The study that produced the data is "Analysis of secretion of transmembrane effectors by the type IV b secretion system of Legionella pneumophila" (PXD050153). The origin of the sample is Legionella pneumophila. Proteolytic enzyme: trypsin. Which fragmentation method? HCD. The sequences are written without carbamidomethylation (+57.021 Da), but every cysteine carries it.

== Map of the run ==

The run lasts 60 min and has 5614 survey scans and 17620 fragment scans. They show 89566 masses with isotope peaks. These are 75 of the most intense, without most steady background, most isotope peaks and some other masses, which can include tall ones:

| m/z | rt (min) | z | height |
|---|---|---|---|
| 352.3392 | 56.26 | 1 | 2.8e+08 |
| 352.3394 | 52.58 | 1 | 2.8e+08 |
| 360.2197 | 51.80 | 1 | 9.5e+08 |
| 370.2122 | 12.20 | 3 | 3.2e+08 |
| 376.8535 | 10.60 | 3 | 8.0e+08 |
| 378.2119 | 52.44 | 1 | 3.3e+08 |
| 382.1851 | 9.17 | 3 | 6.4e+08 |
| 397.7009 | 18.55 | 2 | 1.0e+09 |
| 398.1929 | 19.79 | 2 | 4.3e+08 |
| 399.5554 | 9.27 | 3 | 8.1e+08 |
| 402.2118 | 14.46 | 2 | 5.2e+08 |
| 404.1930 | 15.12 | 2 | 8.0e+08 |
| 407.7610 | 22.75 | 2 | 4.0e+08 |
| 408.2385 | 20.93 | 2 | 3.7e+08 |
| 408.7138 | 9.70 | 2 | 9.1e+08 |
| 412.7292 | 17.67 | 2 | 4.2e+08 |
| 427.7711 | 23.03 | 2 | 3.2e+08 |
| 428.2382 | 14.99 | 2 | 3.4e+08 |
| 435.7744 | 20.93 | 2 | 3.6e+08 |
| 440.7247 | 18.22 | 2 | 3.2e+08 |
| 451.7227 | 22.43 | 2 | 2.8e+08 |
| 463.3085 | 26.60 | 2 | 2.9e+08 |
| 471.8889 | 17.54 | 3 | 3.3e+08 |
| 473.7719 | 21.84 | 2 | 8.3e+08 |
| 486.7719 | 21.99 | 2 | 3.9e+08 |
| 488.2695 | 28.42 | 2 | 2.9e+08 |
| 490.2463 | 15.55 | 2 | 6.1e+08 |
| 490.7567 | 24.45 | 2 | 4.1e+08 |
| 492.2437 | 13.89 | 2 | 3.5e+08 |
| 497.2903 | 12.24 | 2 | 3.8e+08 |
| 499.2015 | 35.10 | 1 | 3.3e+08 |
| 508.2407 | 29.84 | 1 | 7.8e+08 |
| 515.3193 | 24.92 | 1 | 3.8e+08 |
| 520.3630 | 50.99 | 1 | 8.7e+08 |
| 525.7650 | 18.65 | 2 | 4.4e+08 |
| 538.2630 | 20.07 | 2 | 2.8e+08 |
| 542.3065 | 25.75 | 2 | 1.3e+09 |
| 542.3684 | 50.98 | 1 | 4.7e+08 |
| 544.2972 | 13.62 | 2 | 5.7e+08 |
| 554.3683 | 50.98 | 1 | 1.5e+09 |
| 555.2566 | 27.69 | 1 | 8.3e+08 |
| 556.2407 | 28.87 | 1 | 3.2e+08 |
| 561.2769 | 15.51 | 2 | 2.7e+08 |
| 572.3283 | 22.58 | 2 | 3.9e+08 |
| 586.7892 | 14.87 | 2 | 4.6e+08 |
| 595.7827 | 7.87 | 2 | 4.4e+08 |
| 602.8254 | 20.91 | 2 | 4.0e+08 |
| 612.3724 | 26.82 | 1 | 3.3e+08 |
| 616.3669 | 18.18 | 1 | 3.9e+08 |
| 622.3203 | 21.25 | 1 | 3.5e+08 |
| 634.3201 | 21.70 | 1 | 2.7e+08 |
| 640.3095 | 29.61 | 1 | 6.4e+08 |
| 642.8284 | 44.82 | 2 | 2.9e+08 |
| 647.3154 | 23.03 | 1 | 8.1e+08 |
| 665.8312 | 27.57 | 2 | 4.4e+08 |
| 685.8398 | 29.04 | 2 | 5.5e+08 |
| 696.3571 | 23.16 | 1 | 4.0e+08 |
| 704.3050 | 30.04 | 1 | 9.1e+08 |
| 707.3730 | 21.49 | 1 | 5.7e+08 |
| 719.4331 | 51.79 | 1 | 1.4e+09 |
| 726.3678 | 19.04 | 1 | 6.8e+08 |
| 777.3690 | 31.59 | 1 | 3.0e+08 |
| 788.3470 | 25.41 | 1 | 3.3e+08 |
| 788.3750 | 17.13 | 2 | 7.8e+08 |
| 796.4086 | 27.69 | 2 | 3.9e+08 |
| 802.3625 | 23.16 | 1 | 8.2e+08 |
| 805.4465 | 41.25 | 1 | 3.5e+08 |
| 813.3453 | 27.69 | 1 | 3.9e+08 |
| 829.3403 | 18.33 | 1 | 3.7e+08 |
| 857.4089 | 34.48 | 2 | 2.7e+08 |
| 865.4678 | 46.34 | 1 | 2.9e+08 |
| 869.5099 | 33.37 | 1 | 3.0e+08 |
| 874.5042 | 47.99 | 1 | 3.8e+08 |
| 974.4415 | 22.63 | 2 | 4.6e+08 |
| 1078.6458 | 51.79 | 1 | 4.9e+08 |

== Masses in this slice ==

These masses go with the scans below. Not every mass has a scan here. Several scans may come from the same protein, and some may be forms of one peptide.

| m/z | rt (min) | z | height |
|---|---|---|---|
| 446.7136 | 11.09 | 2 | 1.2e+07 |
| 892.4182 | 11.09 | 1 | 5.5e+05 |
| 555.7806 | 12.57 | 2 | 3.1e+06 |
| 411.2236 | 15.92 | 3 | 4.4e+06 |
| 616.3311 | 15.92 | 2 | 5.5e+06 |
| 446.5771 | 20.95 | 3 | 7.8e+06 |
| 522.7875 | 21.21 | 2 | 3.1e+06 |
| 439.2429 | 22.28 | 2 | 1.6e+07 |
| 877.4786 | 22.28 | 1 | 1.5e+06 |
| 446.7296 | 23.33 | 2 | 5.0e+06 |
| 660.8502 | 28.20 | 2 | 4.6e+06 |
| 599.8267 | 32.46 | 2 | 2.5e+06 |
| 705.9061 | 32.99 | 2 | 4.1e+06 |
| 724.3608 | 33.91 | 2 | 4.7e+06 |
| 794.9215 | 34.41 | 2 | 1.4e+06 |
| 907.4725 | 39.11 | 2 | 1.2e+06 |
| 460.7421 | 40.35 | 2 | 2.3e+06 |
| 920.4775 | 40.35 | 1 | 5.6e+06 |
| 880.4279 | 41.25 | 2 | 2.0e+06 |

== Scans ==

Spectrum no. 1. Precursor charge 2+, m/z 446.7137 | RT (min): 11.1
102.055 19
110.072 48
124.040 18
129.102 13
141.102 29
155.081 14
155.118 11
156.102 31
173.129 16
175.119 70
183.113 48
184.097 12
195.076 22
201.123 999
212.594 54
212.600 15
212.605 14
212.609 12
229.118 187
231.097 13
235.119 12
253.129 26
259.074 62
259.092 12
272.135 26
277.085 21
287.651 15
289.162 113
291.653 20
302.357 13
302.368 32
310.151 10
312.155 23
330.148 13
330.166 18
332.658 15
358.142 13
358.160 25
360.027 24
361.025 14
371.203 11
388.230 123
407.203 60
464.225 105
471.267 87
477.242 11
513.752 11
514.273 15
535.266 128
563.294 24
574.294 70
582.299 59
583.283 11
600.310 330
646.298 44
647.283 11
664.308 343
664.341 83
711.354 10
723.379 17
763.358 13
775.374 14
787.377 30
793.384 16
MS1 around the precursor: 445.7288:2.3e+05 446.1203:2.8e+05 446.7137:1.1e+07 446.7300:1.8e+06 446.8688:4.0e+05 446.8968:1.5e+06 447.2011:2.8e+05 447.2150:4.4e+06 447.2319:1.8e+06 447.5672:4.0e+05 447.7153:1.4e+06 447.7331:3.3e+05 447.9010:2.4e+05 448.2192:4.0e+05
Fragment matches: [(175.12, "y1 +R"), (289.16, "y2 +N"), (388.23, "y3 +V"), (535.27, "y4 +M(+15.99)"), (664.31, "y5 +E"), (332.66, "y5++"), (229.12, "b2 +DI"), (358.16, "b3 +E"), (272.14, "y2-NH3"), (371.20, "y3-NH3"), (471.27, "y4-CH4SO"), (600.31, "y5-CH4SO"), (646.30, "y5-H2O"), (647.28, "y5-NH3"), (201.12, "a2"), (330.17, "a3"), (259.07, "internal EM(+15.99)-H2O"), (277.09, "internal EM(+15.99)"), (102.06, "Imm-E")]
Top candidate: DIEM(+15.99)VNR (very high, 99%)
From: Patatin (I8Y58_002016, A0AAN5R5J2)

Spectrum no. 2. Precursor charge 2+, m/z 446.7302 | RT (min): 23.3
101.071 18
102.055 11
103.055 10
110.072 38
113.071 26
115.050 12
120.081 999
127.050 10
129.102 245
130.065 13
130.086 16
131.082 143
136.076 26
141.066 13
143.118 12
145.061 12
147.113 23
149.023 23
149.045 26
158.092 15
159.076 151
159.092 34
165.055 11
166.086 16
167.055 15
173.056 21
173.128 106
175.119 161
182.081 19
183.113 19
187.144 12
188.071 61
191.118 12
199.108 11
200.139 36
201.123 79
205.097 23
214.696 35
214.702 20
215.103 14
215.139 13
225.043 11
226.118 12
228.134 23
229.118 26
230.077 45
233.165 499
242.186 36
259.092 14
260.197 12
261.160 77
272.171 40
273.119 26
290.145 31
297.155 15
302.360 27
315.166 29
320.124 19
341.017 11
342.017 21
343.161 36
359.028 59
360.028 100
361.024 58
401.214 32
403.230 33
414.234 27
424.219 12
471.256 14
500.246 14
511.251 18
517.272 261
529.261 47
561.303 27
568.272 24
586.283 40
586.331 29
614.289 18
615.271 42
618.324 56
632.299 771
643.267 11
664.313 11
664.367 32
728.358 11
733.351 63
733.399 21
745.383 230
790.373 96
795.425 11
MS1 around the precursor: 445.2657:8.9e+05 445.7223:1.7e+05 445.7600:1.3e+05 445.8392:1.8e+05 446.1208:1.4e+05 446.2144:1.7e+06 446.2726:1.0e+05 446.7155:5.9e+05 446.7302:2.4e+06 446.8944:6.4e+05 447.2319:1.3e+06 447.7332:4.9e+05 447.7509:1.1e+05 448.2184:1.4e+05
Fragment matches: [(175.12, "y1 +R"), (290.15, "y2 +D"), (403.23, "y3 +L"), (517.27, "y4 +N"), (632.30, "y5 +D"), (745.38, "y6 +L"), (261.16, "b2 +FL"), (158.09, "y1-NH3"), (273.12, "y2-NH3"), (500.25, "y4-NH3"), (614.29, "y5-H2O"), (615.27, "y5-NH3"), (728.36, "y6-NH3"), (586.28, "b5-NH3"), (233.17, "a2"), (200.14, "internal NL-CO"), (201.12, "internal LD-CO"), (228.13, "internal NL"), (229.12, "internal LD"), (230.08, "internal DN"), (343.16, "internal LDN"), (120.08, "Imm-F")]
Top candidate: FLDNLDR (very high, 99%)
From: Patatin (I8Y58_002016, A0AAN5R5J2)

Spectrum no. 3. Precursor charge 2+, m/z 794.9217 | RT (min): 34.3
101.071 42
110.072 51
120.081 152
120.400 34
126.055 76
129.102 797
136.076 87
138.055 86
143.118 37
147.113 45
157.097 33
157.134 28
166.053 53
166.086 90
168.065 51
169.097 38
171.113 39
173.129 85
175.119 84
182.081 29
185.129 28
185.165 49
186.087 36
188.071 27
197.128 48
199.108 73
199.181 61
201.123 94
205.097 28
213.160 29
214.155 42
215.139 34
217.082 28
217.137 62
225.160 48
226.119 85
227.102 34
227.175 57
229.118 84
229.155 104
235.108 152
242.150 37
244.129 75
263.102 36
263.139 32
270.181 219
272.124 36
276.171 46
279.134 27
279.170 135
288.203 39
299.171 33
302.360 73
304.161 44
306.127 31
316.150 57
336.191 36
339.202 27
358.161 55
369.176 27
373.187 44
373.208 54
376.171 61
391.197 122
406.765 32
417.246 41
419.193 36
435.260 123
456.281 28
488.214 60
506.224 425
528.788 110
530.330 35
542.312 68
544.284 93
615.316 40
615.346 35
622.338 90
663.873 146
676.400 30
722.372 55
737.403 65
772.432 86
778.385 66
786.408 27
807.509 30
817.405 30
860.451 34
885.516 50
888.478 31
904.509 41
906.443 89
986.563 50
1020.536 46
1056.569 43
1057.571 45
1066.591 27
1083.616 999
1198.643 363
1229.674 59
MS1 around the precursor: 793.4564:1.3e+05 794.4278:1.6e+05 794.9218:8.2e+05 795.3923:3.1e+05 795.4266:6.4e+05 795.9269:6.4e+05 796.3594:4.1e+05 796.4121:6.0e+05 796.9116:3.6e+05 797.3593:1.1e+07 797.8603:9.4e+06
Fragment matches: [(175.12, "y1 +R"), (304.16, "y2 +E"), (417.25, "y3 +I"), (530.33, "y4 +L"), (772.43, "y6 +NQ"), (885.52, "y7 +L"), (986.56, "y8 +T"), (1083.62, "y9 +P"), (542.31, "y9++"), (1198.64, "y10 +D"), (663.87, "y11++ +K"), (737.40, "y12++ +F"), (263.10, "b2 +DF"), (391.20, "b3 +K"), (506.22, "b4 +D"), (817.41, "b7 +PTL"), (1066.59, "y9-NH3"), (373.19, "b3-H2O"), (488.21, "b4-H2O"), (235.11, "a2"), (786.41, "precursor-NH3++"), (101.07, "Imm-Q"), (120.08, "Imm-F")]
Top candidate: DFKDPTLNQLIER (very high, 99%)
From: Outer membrane efflux protein (oprM_1, A0A378K8S4)

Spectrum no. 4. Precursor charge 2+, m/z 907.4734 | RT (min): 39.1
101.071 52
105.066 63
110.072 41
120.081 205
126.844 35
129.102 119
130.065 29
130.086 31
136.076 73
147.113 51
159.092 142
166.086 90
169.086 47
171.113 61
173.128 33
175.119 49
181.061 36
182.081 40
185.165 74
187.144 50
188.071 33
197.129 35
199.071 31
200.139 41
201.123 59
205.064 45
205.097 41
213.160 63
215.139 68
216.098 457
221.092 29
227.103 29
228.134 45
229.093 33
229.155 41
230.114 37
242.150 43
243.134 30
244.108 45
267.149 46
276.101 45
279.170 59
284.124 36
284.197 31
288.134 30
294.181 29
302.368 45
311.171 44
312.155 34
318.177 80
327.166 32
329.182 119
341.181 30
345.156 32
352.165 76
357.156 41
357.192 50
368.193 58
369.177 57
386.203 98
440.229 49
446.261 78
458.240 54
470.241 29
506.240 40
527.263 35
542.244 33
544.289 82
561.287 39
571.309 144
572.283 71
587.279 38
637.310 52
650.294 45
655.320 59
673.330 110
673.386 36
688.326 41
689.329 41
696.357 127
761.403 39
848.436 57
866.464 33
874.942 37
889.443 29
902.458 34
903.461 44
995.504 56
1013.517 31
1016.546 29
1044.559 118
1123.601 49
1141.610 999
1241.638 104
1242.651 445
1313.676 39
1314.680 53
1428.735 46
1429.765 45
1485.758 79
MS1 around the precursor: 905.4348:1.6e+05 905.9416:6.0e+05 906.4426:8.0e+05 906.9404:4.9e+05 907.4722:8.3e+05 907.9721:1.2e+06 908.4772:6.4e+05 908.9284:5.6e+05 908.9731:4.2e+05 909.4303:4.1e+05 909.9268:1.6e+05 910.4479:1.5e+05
Fragment matches: [(147.11, "y1 +K"), (446.26, "y4 +GLE"), (561.29, "y5 +D"), (761.40, "y7 +SI"), (848.44, "y8 +S"), (1044.56, "y10 +PV"), (1141.61, "y11 +P"), (571.31, "y11++"), (1242.65, "y12 +T"), (1428.74, "y13 +W"), (1485.76, "y14 +G"), (216.10, "b2 +SQ"), (329.18, "b3 +L"), (386.20, "b4 +G"), (572.28, "b5 +W"), (673.33, "b6 +T"), (129.10, "y1-H2O"), (130.09, "y1-NH3"), (1123.60, "y11-H2O"), (199.07, "b2-NH3"), (311.17, "b3-H2O"), (312.16, "b3-NH3"), (368.19, "b4-H2O"), (369.18, "b4-NH3"), (655.32, "b6-H2O"), (544.29, "a5"), (171.11, "internal LG"), (173.13, "internal SI-CO"), (197.13, "internal PV"), (201.12, "internal SI"), (215.14, "internal LE-CO"), (242.15, "internal QL"), (243.13, "internal LE"), (244.11, "internal GW"), (288.13, "internal WT"), (294.18, "internal PPV"), (345.16, "internal GWT"), (357.19, "internal LGW"), (458.24, "internal LGWT"), (101.07, "Imm-Q"), (159.09, "Imm-W")]
Top candidate: SQLGWTPPVSSIDGLEK (very high, 99%)
From: NAD-dependent dehydratase (C3928_04530, A0A2S6F1M9)

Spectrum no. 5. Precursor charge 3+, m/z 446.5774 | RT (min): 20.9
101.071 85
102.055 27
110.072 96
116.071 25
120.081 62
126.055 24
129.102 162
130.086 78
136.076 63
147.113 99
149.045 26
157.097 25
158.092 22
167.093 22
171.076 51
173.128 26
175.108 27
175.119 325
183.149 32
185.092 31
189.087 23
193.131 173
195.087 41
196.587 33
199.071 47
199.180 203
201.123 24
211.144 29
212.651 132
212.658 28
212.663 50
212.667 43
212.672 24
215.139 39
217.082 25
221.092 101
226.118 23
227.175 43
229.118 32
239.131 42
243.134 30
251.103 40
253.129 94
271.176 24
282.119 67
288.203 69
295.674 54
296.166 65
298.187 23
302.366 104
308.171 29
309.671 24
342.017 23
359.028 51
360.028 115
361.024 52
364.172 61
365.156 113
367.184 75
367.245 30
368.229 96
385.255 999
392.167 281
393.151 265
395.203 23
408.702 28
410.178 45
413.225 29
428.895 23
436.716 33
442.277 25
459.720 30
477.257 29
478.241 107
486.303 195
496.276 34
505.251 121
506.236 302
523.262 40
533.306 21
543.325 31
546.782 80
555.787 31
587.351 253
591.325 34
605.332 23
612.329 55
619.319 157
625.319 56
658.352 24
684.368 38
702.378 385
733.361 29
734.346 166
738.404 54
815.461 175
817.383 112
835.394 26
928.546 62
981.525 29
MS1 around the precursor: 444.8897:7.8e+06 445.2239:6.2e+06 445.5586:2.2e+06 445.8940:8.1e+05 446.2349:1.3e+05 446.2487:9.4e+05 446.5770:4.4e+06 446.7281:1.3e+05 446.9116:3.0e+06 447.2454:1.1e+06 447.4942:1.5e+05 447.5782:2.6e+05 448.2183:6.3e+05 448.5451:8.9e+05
Fragment matches: [(175.12, "y1 +R"), (288.20, "y2 +L"), (385.26, "y3 +P"), (193.13, "y3++"), (486.30, "y4 +T"), (587.35, "y5 +T"), (702.38, "y6 +D"), (815.46, "y7 +L"), (928.55, "y8 +L"), (533.31, "y9++ +H"), (605.33, "y11++ +SG"), (410.18, "b4"), (523.26, "b5 +L"), (158.09, "y1-NH3"), (271.18, "y2-NH3"), (367.25, "y3-H2O"), (368.23, "y3-NH3"), (684.37, "y6-H2O"), (199.07, "b2-NH3"), (392.17, "b4-H2O"), (393.15, "b4-NH3"), (196.59, "b4-H2O++"), (505.25, "b5-H2O"), (506.24, "b5-NH3"), (253.13, "b5-H2O++"), (619.32, "b6-NH3"), (309.67, "b6-H2O++"), (733.36, "b7-H2O"), (734.35, "b7-NH3"), (367.18, "b7-H2O++"), (835.39, "b8-NH3"), (101.07, "a1"), (167.09, "internal GH-CO"), (183.15, "internal PL-CO"), (189.09, "internal DT-CO"), (195.09, "internal GH"), (199.18, "internal LL-CO"), (201.12, "internal LD-CO"), (211.14, "internal PL"), (217.08, "internal DT"), (227.18, "internal LL"), (229.12, "internal LD"), (282.12, "internal SGH"), (308.17, "internal GHL"), (395.20, "internal SGHL"), (110.07, "Imm-H")]
Top candidate: QSGHLLDTTPLR (very high, 99%)
From: Patatin (I8Y58_002016, A0AAN5R5J2)

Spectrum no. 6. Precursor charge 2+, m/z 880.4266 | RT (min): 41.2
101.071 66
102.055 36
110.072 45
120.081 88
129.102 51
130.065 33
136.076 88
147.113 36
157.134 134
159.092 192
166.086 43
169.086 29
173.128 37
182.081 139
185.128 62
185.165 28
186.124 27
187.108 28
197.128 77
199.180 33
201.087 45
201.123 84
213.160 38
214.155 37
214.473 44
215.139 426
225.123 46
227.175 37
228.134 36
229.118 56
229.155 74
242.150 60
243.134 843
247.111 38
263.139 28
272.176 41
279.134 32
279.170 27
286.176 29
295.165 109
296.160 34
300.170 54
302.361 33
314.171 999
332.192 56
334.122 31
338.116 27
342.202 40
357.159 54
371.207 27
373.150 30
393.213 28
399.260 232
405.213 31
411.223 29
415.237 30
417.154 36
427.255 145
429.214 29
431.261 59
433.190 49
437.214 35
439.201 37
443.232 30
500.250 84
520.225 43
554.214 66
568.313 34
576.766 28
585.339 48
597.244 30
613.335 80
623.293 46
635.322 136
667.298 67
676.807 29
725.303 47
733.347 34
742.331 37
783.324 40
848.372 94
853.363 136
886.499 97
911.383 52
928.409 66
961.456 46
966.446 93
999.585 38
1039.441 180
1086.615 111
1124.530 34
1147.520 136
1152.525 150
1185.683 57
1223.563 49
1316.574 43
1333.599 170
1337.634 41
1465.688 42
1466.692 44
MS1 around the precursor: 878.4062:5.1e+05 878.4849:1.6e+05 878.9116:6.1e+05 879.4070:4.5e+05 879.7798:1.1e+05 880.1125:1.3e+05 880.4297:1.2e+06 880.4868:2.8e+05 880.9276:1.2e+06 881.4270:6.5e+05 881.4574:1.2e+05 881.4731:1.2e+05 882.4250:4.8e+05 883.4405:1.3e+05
Fragment matches: [(182.08, "y1 +Y"), (295.17, "y2 +I"), (848.37, "y6"), (961.46, "y7 +I"), (1147.52, "y9 +GE"), (1333.60, "y10 +W"), (667.30, "y10++"), (243.13, "b2 +LE"), (314.17, "b3 +A"), (427.26, "b4 +I"), (613.34, "b5 +W"), (1337.63, "b11"), (1465.69, "b12 +Q"), (733.35, "b12++"), (405.21, "y3-H2O"), (1316.57, "y10-NH3"), (225.12, "b2-H2O"), (296.16, "b3-H2O"), (215.14, "a2"), (286.18, "a3"), (399.26, "a4"), (585.34, "a5"), (157.13, "internal AI-CO"), (185.13, "internal AI"), (201.09, "internal EA"), (214.16, "internal QI-CO"), (242.15, "internal QI"), (272.18, "internal IW-CO"), (300.17, "internal IW"), (371.21, "internal AIW"), (373.15, "internal WGE"), (417.15, "internal CQQ"), (437.21, "internal GEIH"), (500.25, "internal EAIW"), (554.21, "internal HCQQ"), (101.07, "Imm-Q"), (102.06, "Imm-E"), (110.07, "Imm-H"), (136.08, "Imm-Y"), (159.09, "Imm-W"), (1466.69, "b12 13C")]
Top candidate: LEAIWGEIHCQQIY (very high, 99%)
From: Patatin (I8Y58_002016, A0AAN5R5J2)

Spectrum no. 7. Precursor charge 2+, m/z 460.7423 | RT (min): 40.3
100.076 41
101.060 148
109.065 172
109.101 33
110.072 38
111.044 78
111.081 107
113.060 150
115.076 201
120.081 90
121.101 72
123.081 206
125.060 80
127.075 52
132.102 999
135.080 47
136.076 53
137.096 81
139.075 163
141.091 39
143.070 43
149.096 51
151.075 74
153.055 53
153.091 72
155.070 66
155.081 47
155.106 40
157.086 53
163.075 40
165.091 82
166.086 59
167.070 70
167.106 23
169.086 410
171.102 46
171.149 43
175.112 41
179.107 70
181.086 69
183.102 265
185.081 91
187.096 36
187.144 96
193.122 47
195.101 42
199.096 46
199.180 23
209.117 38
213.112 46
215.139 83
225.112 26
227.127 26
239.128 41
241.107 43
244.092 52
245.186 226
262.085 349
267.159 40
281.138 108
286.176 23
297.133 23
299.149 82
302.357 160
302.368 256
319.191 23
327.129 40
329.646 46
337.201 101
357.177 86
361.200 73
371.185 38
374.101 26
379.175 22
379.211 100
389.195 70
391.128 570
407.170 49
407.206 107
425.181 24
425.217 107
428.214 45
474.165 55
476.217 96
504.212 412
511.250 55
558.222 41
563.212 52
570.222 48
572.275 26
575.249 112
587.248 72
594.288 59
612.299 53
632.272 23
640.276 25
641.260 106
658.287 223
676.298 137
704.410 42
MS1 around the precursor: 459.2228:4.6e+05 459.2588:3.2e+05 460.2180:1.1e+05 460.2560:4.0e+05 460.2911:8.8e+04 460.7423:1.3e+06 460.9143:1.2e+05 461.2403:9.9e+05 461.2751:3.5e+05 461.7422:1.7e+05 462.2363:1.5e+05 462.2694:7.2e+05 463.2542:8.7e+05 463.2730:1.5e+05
Fragment matches: [(132.10, "y1 +L"), (245.19, "y2 +L"), (262.09, "b2 +M(+15.99)N"), (391.13, "b3 +E"), (504.21, "b4 +I"), (575.25, "b5 +A"), (676.30, "b6 +T"), (327.13, "b3-CH4SO"), (374.10, "b3-NH3"), (511.25, "b5-CH4SO"), (558.22, "b5-NH3"), (612.30, "b6-CH4SO"), (658.29, "b6-H2O"), (476.22, "a4"), (286.18, "internal IAT"), (357.18, "internal NEI"), (428.21, "internal NEIA")]
Top candidate: M(+15.99)NEIATLL (very high, 99%)
From: Patatin (I8Y58_002016, A0AAN5R5J2)

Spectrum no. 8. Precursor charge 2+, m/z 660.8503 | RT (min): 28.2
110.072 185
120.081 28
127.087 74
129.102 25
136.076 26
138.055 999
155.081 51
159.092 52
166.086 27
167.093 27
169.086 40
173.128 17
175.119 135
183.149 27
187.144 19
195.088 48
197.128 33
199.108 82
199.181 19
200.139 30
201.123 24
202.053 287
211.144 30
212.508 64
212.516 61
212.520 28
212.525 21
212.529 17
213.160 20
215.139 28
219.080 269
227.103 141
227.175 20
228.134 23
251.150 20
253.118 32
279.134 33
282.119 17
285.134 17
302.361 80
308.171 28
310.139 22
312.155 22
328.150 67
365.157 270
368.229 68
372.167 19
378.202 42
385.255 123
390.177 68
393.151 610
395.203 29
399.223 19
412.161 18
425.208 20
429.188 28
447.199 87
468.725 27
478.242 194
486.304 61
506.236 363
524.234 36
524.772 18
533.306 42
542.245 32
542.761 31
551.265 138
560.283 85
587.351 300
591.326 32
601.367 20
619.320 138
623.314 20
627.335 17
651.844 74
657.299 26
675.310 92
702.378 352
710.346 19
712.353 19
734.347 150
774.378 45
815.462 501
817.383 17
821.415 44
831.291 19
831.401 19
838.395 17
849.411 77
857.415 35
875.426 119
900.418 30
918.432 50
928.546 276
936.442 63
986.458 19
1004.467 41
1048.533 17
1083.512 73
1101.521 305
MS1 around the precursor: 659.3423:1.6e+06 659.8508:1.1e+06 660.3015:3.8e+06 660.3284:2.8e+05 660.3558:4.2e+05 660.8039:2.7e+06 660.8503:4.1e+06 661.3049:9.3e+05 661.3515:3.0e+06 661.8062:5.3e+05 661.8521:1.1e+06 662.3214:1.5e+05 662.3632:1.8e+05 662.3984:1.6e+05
Against scan 5, the neutral mass is about 17.02 Da lighter. Shared peaks include scan 5's y1, y3, y4, y5, y6, y7, y8 and y9++. Shifted by that mass: scan 5's b4 to 393.15, b5 to 506.24.
Fragment matches: [(175.12, "y1 +R"), (385.26, "y3 +PL"), (486.30, "y4 +T"), (587.35, "y5 +T"), (702.38, "y6 +D"), (815.46, "y7 +L"), (928.55, "y8 +L"), (533.31, "y9++ +H"), (393.15, "b4"), (506.24, "b5 +L"), (619.32, "b6 +L"), (734.35, "b7 +D"), (936.44, "b9 +TT"), (468.73, "b9++"), (368.23, "y3-NH3"), (817.38, "b8-H2O"), (918.43, "b9-H2O"), (365.16, "a4"), (478.24, "a5"), (591.33, "a6"), (651.84, "precursor-H2O++"), (167.09, "internal GH-CO"), (183.15, "internal PL-CO"), (195.09, "internal GH"), (199.11, "internal TP"), (199.18, "internal LL-CO"), (211.14, "internal PL"), (227.18, "internal LL"), (251.15, "internal HL"), (282.12, "internal SGH"), (308.17, "internal GHL"), (395.20, "internal SGHL"), (110.07, "Imm-H")]
Top candidate: (-17.03)-QSGHLLDTTPLR (very high, 99%)
From: Patatin (I8Y58_002016, A0AAN5R5J2)

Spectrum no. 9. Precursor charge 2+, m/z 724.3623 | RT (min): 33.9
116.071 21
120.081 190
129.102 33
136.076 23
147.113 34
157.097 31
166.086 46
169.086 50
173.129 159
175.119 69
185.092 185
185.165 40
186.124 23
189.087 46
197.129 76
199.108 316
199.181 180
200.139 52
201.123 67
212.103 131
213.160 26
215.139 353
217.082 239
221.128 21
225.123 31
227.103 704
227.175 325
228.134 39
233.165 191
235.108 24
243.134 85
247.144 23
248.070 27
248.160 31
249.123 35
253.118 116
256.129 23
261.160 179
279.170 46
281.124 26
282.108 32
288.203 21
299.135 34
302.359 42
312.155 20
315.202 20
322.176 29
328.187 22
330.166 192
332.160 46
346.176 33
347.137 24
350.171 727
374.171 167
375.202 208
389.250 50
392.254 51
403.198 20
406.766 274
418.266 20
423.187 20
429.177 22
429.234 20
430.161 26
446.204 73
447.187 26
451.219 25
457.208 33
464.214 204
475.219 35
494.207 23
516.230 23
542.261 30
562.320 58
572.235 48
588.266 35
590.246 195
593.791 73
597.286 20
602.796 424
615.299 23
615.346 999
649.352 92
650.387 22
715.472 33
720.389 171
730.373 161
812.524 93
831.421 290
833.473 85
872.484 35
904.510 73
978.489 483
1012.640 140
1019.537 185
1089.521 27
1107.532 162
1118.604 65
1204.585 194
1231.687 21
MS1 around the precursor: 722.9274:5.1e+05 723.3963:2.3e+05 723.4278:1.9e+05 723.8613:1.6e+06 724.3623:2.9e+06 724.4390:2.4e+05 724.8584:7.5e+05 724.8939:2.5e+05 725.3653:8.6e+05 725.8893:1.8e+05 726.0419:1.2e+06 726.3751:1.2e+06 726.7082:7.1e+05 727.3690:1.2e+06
Fragment matches: [(175.12, "y1 +R"), (288.20, "y2 +L"), (389.25, "y3 +T"), (615.35, "y5 +PE"), (730.37, "y6 +D"), (831.42, "y7 +T"), (978.49, "y8 +F"), (1107.53, "y9 +E"), (1204.59, "y10 +P"), (602.80, "y10++"), (243.13, "b2 +EL"), (1089.52, "y9-H2O"), (593.79, "y10-H2O++"), (225.12, "b2-H2O"), (322.18, "b3-H2O"), (451.22, "b4-H2O"), (215.14, "a2"), (374.17, "internal PEF"), (475.22, "internal PEFT"), (590.25, "internal PEFTD"), (120.08, "Imm-F")]
Top candidate: ELPEFTDPETLR selected as M+1 (very high, 99%)
From: Patatin (I8Y58_002016, A0AAN5R5J2)

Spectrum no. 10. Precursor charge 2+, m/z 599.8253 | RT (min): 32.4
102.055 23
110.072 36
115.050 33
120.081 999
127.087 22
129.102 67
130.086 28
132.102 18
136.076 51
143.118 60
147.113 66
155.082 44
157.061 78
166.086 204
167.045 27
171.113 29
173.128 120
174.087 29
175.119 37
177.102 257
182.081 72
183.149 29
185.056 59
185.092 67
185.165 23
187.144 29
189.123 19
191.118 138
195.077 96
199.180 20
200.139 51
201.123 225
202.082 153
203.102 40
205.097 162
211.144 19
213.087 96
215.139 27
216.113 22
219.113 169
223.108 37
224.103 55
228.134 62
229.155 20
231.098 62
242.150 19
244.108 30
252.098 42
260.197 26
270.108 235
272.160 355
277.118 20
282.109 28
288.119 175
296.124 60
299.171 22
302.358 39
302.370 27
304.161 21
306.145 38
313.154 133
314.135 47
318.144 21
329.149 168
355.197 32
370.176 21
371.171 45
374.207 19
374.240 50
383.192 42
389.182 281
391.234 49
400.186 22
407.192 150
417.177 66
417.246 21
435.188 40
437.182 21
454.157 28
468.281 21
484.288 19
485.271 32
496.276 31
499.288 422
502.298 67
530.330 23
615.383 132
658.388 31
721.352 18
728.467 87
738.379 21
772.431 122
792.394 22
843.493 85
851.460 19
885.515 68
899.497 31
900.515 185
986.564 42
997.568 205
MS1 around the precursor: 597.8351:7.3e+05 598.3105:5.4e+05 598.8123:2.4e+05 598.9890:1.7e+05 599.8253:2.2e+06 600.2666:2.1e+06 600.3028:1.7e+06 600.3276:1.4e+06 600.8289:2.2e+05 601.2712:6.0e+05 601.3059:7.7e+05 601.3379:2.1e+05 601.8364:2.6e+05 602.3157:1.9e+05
Compared with scan 3, the neutral mass is about 390.19 Da lighter. Shared peaks include scan 3's y1, y2, y3, y4, y6, y7 and y8.
Fragment matches: [(175.12, "y1 +R"), (304.16, "y2 +E"), (417.25, "y3 +I"), (530.33, "y4 +L"), (658.39, "y5 +Q"), (772.43, "y6 +N"), (885.52, "y7 +L"), (986.56, "y8 +T"), (213.09, "b2 +DP"), (314.14, "b3 +T"), (485.27, "y8-NH3++"), (195.08, "b2-H2O"), (296.12, "b3-H2O"), (185.09, "a2"), (102.06, "Imm-E")]
Top candidate: DPTLNQLIER (high, 90%)
From: Outer membrane efflux protein (oprM_1, A0A378K8S4)

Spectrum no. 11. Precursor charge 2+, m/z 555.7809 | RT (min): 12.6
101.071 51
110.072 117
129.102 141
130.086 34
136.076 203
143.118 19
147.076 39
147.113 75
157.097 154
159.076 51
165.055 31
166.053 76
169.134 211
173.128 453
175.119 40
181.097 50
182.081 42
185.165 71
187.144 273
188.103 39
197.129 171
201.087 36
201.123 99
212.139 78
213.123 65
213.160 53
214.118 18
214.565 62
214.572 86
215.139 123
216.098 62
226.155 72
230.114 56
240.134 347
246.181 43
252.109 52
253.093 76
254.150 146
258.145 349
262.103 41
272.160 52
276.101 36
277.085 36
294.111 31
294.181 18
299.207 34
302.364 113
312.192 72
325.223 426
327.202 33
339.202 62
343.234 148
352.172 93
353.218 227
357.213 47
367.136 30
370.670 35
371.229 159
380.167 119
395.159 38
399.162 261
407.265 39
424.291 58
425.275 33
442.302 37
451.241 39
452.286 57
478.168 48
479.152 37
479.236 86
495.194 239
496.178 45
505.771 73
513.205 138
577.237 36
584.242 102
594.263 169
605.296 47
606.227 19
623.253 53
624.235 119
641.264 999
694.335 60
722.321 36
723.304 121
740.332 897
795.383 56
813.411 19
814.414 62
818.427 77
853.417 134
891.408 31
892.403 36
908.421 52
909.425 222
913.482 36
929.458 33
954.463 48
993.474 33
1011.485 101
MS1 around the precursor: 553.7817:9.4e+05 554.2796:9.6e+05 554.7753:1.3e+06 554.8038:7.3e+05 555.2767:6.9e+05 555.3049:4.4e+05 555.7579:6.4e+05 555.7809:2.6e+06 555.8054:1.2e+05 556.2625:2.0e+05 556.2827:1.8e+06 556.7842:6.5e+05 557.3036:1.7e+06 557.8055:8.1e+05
Fragment matches: [(147.08, "y1 +Q"), (262.10, "y2 +D"), (399.16, "y3 +H"), (513.21, "y4 +N"), (584.24, "y5 +A"), (641.26, "y6 +G"), (740.33, "y7 +V"), (370.67, "y7++"), (853.42, "y8 +I"), (954.46, "y9 +T"), (1011.49, "y10 +G"), (157.10, "b2 +VG"), (258.15, "b3 +T"), (371.23, "b4 +I"), (495.19, "y4-H2O"), (496.18, "y4-NH3"), (623.25, "y6-H2O"), (624.24, "y6-NH3"), (722.32, "y7-H2O"), (723.30, "y7-NH3"), (993.47, "y10-H2O"), (240.13, "b3-H2O"), (353.22, "b4-H2O"), (452.29, "b5-H2O"), (129.10, "a2"), (343.23, "a4"), (159.08, "internal GT"), (185.17, "internal IV-CO"), (187.14, "internal TI-CO"), (197.13, "internal TI-H2O"), (213.16, "internal IV"), (215.14, "internal TI"), (252.11, "internal NH"), (253.09, "internal HD"), (254.15, "internal GTI-H2O"), (272.16, "internal GTI"), (367.14, "internal NHD"), (380.17, "internal GANH"), (101.07, "Imm-Q"), (110.07, "Imm-H")]
Top candidate: VGTIVGANHDQ (very high, 99%)
From: Uridylate kinase (pyrH, Q5ZUT0)

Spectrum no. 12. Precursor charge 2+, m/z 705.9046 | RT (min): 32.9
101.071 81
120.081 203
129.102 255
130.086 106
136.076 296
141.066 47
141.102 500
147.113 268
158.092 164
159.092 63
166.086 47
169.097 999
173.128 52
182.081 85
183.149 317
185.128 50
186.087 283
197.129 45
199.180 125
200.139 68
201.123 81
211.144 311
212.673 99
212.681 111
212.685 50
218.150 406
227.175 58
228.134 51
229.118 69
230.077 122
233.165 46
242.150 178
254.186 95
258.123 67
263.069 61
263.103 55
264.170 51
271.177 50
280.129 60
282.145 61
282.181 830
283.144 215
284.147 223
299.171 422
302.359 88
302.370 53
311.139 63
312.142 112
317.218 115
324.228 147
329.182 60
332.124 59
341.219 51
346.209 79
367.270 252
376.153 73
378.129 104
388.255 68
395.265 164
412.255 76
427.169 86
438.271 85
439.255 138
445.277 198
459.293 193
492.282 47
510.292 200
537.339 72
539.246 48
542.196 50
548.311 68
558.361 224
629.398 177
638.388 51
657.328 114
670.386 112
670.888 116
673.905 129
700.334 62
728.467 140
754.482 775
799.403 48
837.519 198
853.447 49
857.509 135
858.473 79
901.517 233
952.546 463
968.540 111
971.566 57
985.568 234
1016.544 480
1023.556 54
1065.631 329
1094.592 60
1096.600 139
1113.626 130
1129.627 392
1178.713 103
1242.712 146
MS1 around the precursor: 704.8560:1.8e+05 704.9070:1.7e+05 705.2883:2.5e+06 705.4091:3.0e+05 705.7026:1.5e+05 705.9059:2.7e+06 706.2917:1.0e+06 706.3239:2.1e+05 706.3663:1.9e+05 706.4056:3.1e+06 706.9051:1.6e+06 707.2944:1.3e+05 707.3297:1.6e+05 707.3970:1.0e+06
Fragment matches: [(147.11, "y1 +K"), (218.15, "y2 +A"), (317.22, "y3 +V"), (388.26, "y4 +A"), (445.28, "y5 +G"), (558.36, "y6 +L"), (754.48, "y8 +PV"), (901.52, "y9 +M(+15.99)"), (1016.54, "y10 +D"), (1129.63, "y11 +I"), (1242.71, "y12 +I"), (670.39, "y13++ +P"), (169.10, "b2 +AP"), (282.18, "b3 +I"), (395.27, "b4 +I"), (510.29, "b5 +D"), (657.33, "b6 +M(+15.99)"), (853.45, "b8 +PV"), (1023.56, "b10 +LG"), (1094.59, "b11 +A"), (129.10, "y1-H2O"), (130.09, "y1-NH3"), (200.14, "y2-H2O"), (201.12, "y2-NH3"), (837.52, "y9-CH4SO"), (952.55, "y10-CH4SO"), (1065.63, "y11-CH4SO"), (1178.71, "y12-CH4SO"), (638.39, "y13-CH4SO++"), (264.17, "b3-H2O"), (492.28, "b5-H2O"), (141.10, "a2"), (254.19, "a3"), (367.27, "a4"), (673.91, "precursor-CH4SO++"), (183.15, "internal PI-CO"), (197.13, "internal PV"), (199.18, "internal II-CO"), (211.14, "internal PI"), (227.18, "internal II"), (228.13, "internal GAV"), (229.12, "internal ID"), (242.15, "internal LGA"), (263.07, "internal DM(+15.99)"), (299.17, "internal GAVA"), (324.23, "internal PII"), (341.22, "internal VLGA"), (376.15, "internal IDM(+15.99)"), (438.27, "internal PVLGA"), (439.26, "internal PIID"), (537.34, "internal PVLGAV"), (670.89, "y13++ 13C")]
Top candidate: APIIDM(+15.99)PVLGAVAK (very high, 99%)
From: Outer membrane efflux protein (oprM_1, A0A378K8S4)

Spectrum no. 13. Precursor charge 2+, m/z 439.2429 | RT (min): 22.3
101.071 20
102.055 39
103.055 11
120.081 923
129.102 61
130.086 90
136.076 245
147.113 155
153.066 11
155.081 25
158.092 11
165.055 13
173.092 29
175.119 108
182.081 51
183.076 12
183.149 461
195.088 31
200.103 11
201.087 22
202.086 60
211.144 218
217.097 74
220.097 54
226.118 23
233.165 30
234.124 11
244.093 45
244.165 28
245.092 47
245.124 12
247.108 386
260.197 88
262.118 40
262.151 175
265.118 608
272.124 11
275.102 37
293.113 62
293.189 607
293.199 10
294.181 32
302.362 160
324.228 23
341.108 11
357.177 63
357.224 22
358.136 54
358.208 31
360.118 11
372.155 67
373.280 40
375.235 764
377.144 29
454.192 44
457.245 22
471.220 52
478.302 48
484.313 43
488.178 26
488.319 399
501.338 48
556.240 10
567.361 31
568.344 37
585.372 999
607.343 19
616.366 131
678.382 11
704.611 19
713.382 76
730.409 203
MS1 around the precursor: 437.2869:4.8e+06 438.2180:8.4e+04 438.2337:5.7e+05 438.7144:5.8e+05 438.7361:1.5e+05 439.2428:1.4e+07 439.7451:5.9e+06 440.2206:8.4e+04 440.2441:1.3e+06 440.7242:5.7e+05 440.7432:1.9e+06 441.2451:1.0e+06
Fragment matches: [(147.11, "y1 +K"), (260.20, "y2 +L"), (373.28, "y3 +L"), (501.34, "y4 +Q"), (616.37, "y5 +D"), (730.41, "y6 +N"), (262.12, "b2 +FN"), (377.14, "b3 +D"), (129.10, "y1-H2O"), (130.09, "y1-NH3"), (484.31, "y4-NH3"), (713.38, "y6-NH3"), (245.09, "b2-NH3"), (360.12, "b3-NH3"), (488.18, "b4-NH3"), (234.12, "a2"), (357.18, "internal DQL"), (358.14, "internal NDQ"), (471.22, "internal NDQL"), (101.07, "Imm-Q"), (120.08, "Imm-F")]
Top candidate: FNDQLLK (high, 95%)
From: Outer membrane efflux protein (oprM_1, A0A378K8S4)

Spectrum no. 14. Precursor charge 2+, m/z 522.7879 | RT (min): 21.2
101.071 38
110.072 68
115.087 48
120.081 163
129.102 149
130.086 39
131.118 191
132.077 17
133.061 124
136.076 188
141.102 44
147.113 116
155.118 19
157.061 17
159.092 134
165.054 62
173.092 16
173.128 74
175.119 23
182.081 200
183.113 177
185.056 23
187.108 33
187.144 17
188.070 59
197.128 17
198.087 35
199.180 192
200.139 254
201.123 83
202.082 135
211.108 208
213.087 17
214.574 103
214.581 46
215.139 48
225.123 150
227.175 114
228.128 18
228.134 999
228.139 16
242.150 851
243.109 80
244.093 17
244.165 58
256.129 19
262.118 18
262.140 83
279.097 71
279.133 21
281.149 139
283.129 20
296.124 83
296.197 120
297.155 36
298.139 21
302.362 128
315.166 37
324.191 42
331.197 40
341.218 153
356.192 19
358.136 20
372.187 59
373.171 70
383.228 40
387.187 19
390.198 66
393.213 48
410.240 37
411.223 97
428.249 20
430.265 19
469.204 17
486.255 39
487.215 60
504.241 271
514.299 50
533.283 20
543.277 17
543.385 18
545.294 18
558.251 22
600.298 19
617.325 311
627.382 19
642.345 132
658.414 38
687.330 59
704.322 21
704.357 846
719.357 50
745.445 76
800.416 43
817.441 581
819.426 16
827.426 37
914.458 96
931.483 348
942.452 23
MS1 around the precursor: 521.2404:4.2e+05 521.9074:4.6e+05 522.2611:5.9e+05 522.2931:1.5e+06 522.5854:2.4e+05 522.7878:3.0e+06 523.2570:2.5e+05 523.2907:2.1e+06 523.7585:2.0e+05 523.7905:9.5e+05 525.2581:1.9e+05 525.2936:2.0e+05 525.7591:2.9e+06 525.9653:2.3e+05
Fragment matches: [(147.11, "y1 +K"), (262.14, "y2 +D"), (390.20, "y3 +Q"), (504.24, "y4 +N"), (617.33, "y5 +L"), (704.36, "y6 +S"), (817.44, "y7 +I"), (931.48, "y8 +N"), (228.13, "b2 +IN"), (341.22, "b3 +I"), (428.25, "b4 +S"), (129.10, "y1-H2O"), (130.09, "y1-NH3"), (372.19, "y3-H2O"), (373.17, "y3-NH3"), (487.22, "y4-NH3"), (600.30, "y5-NH3"), (687.33, "y6-NH3"), (800.42, "y7-NH3"), (914.46, "y8-NH3"), (211.11, "b2-NH3"), (324.19, "b3-NH3"), (410.24, "b4-H2O"), (411.22, "b4-NH3"), (200.14, "a2"), (173.13, "internal IS-CO"), (183.11, "internal IS-H2O"), (201.12, "internal IS"), (243.11, "internal NQ"), (244.09, "internal QD"), (297.16, "internal NIS-H2O"), (315.17, "internal NIS"), (356.19, "internal LNQ"), (358.14, "internal NQD"), (101.07, "Imm-Q")]
Top candidate: INISLNQDK (very high, 99%)
From: Outer membrane efflux protein (oprM_1, A0A378K8S4)

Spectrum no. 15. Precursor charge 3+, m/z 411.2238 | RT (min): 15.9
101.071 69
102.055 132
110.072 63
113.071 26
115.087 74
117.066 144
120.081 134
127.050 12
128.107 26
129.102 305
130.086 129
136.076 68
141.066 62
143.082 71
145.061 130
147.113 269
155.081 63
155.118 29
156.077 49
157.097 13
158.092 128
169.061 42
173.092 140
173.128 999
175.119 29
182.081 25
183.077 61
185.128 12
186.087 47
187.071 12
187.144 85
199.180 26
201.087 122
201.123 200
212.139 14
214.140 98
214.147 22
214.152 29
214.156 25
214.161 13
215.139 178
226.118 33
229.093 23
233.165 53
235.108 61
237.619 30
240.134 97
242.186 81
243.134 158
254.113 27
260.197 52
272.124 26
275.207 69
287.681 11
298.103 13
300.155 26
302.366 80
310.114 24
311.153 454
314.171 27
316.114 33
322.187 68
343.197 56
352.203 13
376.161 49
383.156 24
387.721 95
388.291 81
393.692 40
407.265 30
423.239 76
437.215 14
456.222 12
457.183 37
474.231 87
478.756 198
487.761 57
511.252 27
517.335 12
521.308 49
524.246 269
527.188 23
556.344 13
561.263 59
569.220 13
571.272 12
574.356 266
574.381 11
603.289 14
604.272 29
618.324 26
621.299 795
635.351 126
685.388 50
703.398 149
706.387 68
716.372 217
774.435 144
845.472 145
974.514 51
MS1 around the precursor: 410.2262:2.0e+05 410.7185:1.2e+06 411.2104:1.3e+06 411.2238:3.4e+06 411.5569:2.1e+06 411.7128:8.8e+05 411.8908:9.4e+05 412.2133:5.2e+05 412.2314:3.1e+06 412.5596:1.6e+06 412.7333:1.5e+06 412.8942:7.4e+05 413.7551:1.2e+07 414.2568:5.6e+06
Fragment matches: [(147.11, "y1 +K"), (275.21, "y2 +K"), (388.29, "y3 +L"), (517.34, "y4 +E"), (574.36, "y5 +G"), (287.68, "y5++"), (703.40, "y6 +E"), (352.20, "y6++"), (774.44, "y7 +A"), (387.72, "y7++"), (845.47, "y8 +A"), (423.24, "y8++"), (974.51, "y9 +E"), (487.76, "y9++"), (145.06, "b2 +GS"), (129.10, "y1-H2O"), (130.09, "y1-NH3"), (556.34, "y5-H2O"), (685.39, "y6-H2O"), (343.20, "y6-H2O++"), (478.76, "y9-H2O++"), (127.05, "b2-H2O"), (240.13, "b3-H2O"), (511.25, "b6-H2O"), (117.07, "a2"), (254.11, "internal EAA-H2O"), (272.12, "internal EAA"), (298.10, "internal EGE-H2O"), (300.16, "internal GEL"), (314.17, "internal IEA"), (316.11, "internal EGE"), (102.06, "Imm-E")]
Top candidate: GSIEAAEGELKK (very high, 99%)
From: Outer membrane efflux protein (oprM_1, A0A378K8S4)

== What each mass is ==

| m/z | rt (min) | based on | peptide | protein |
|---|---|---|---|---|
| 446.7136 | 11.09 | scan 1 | DIEM(+15.99)VNR | Patatin (A0AAN5R5J2) |
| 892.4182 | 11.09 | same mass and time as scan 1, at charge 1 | DIEM(+15.99)VNR | Patatin (A0AAN5R5J2) |
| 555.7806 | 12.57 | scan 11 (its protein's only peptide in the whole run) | VGTIVGANHDQ | pyrH (rests on one peptide) |
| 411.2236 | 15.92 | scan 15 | GSIEAAEGELKK | Outer membrane efflux protein (A0A378K8S4) |
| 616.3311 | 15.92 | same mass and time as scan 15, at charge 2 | GSIEAAEGELKK | Outer membrane efflux protein (A0A378K8S4) |
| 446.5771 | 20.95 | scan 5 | QSGHLLDTTPLR | Patatin (A0AAN5R5J2) |
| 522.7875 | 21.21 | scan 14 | INISLNQDK | Outer membrane efflux protein (A0A378K8S4) |
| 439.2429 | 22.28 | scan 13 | FNDQLLK | Outer membrane efflux protein (A0A378K8S4) |
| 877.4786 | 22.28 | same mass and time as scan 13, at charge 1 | FNDQLLK | Outer membrane efflux protein (A0A378K8S4) |
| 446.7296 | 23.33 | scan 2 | FLDNLDR | Patatin (A0AAN5R5J2) |
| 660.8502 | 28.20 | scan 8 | (-17.03)-QSGHLLDTTPLR | Patatin (A0AAN5R5J2) |
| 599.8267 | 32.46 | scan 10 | DPTLNQLIER | Outer membrane efflux protein (A0A378K8S4) |
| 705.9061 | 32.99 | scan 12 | APIIDM(+15.99)PVLGAVAK | Outer membrane efflux protein (A0A378K8S4) |
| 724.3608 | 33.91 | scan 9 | ELPEFTDPETLR selected as M+1 | Patatin (A0AAN5R5J2) |
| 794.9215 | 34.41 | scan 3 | DFKDPTLNQLIER | Outer membrane efflux protein (A0A378K8S4) |
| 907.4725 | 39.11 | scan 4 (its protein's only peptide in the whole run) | SQLGWTPPVSSIDGLEK | NAD-dependent dehydratase (A0A2S6F1M9) (rests on one peptide) |
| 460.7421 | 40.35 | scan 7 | M(+15.99)NEIATLL | Patatin (A0AAN5R5J2) |
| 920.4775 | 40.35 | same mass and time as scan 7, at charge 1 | M(+15.99)NEIATLL | Patatin (A0AAN5R5J2) |
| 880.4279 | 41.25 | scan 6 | LEAIWGEIHCQQIY | Patatin (A0AAN5R5J2) |

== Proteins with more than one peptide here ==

- Scans 1, 2, 5, 6, 7, 8 and 9: 6 peptides of Patatin (I8Y58_002016, A0AAN5R5J2). These scans cover residues 67-80, 104-115, 231-242 and 260-281 of its 370 residues.
- Scans 3, 10, 12, 13, 14 and 15: 6 peptides of Outer membrane efflux protein (oprM_1, A0A378K8S4). These scans cover residues 56-68, 81-92, 325-345 and 423-431 of its 468 residues.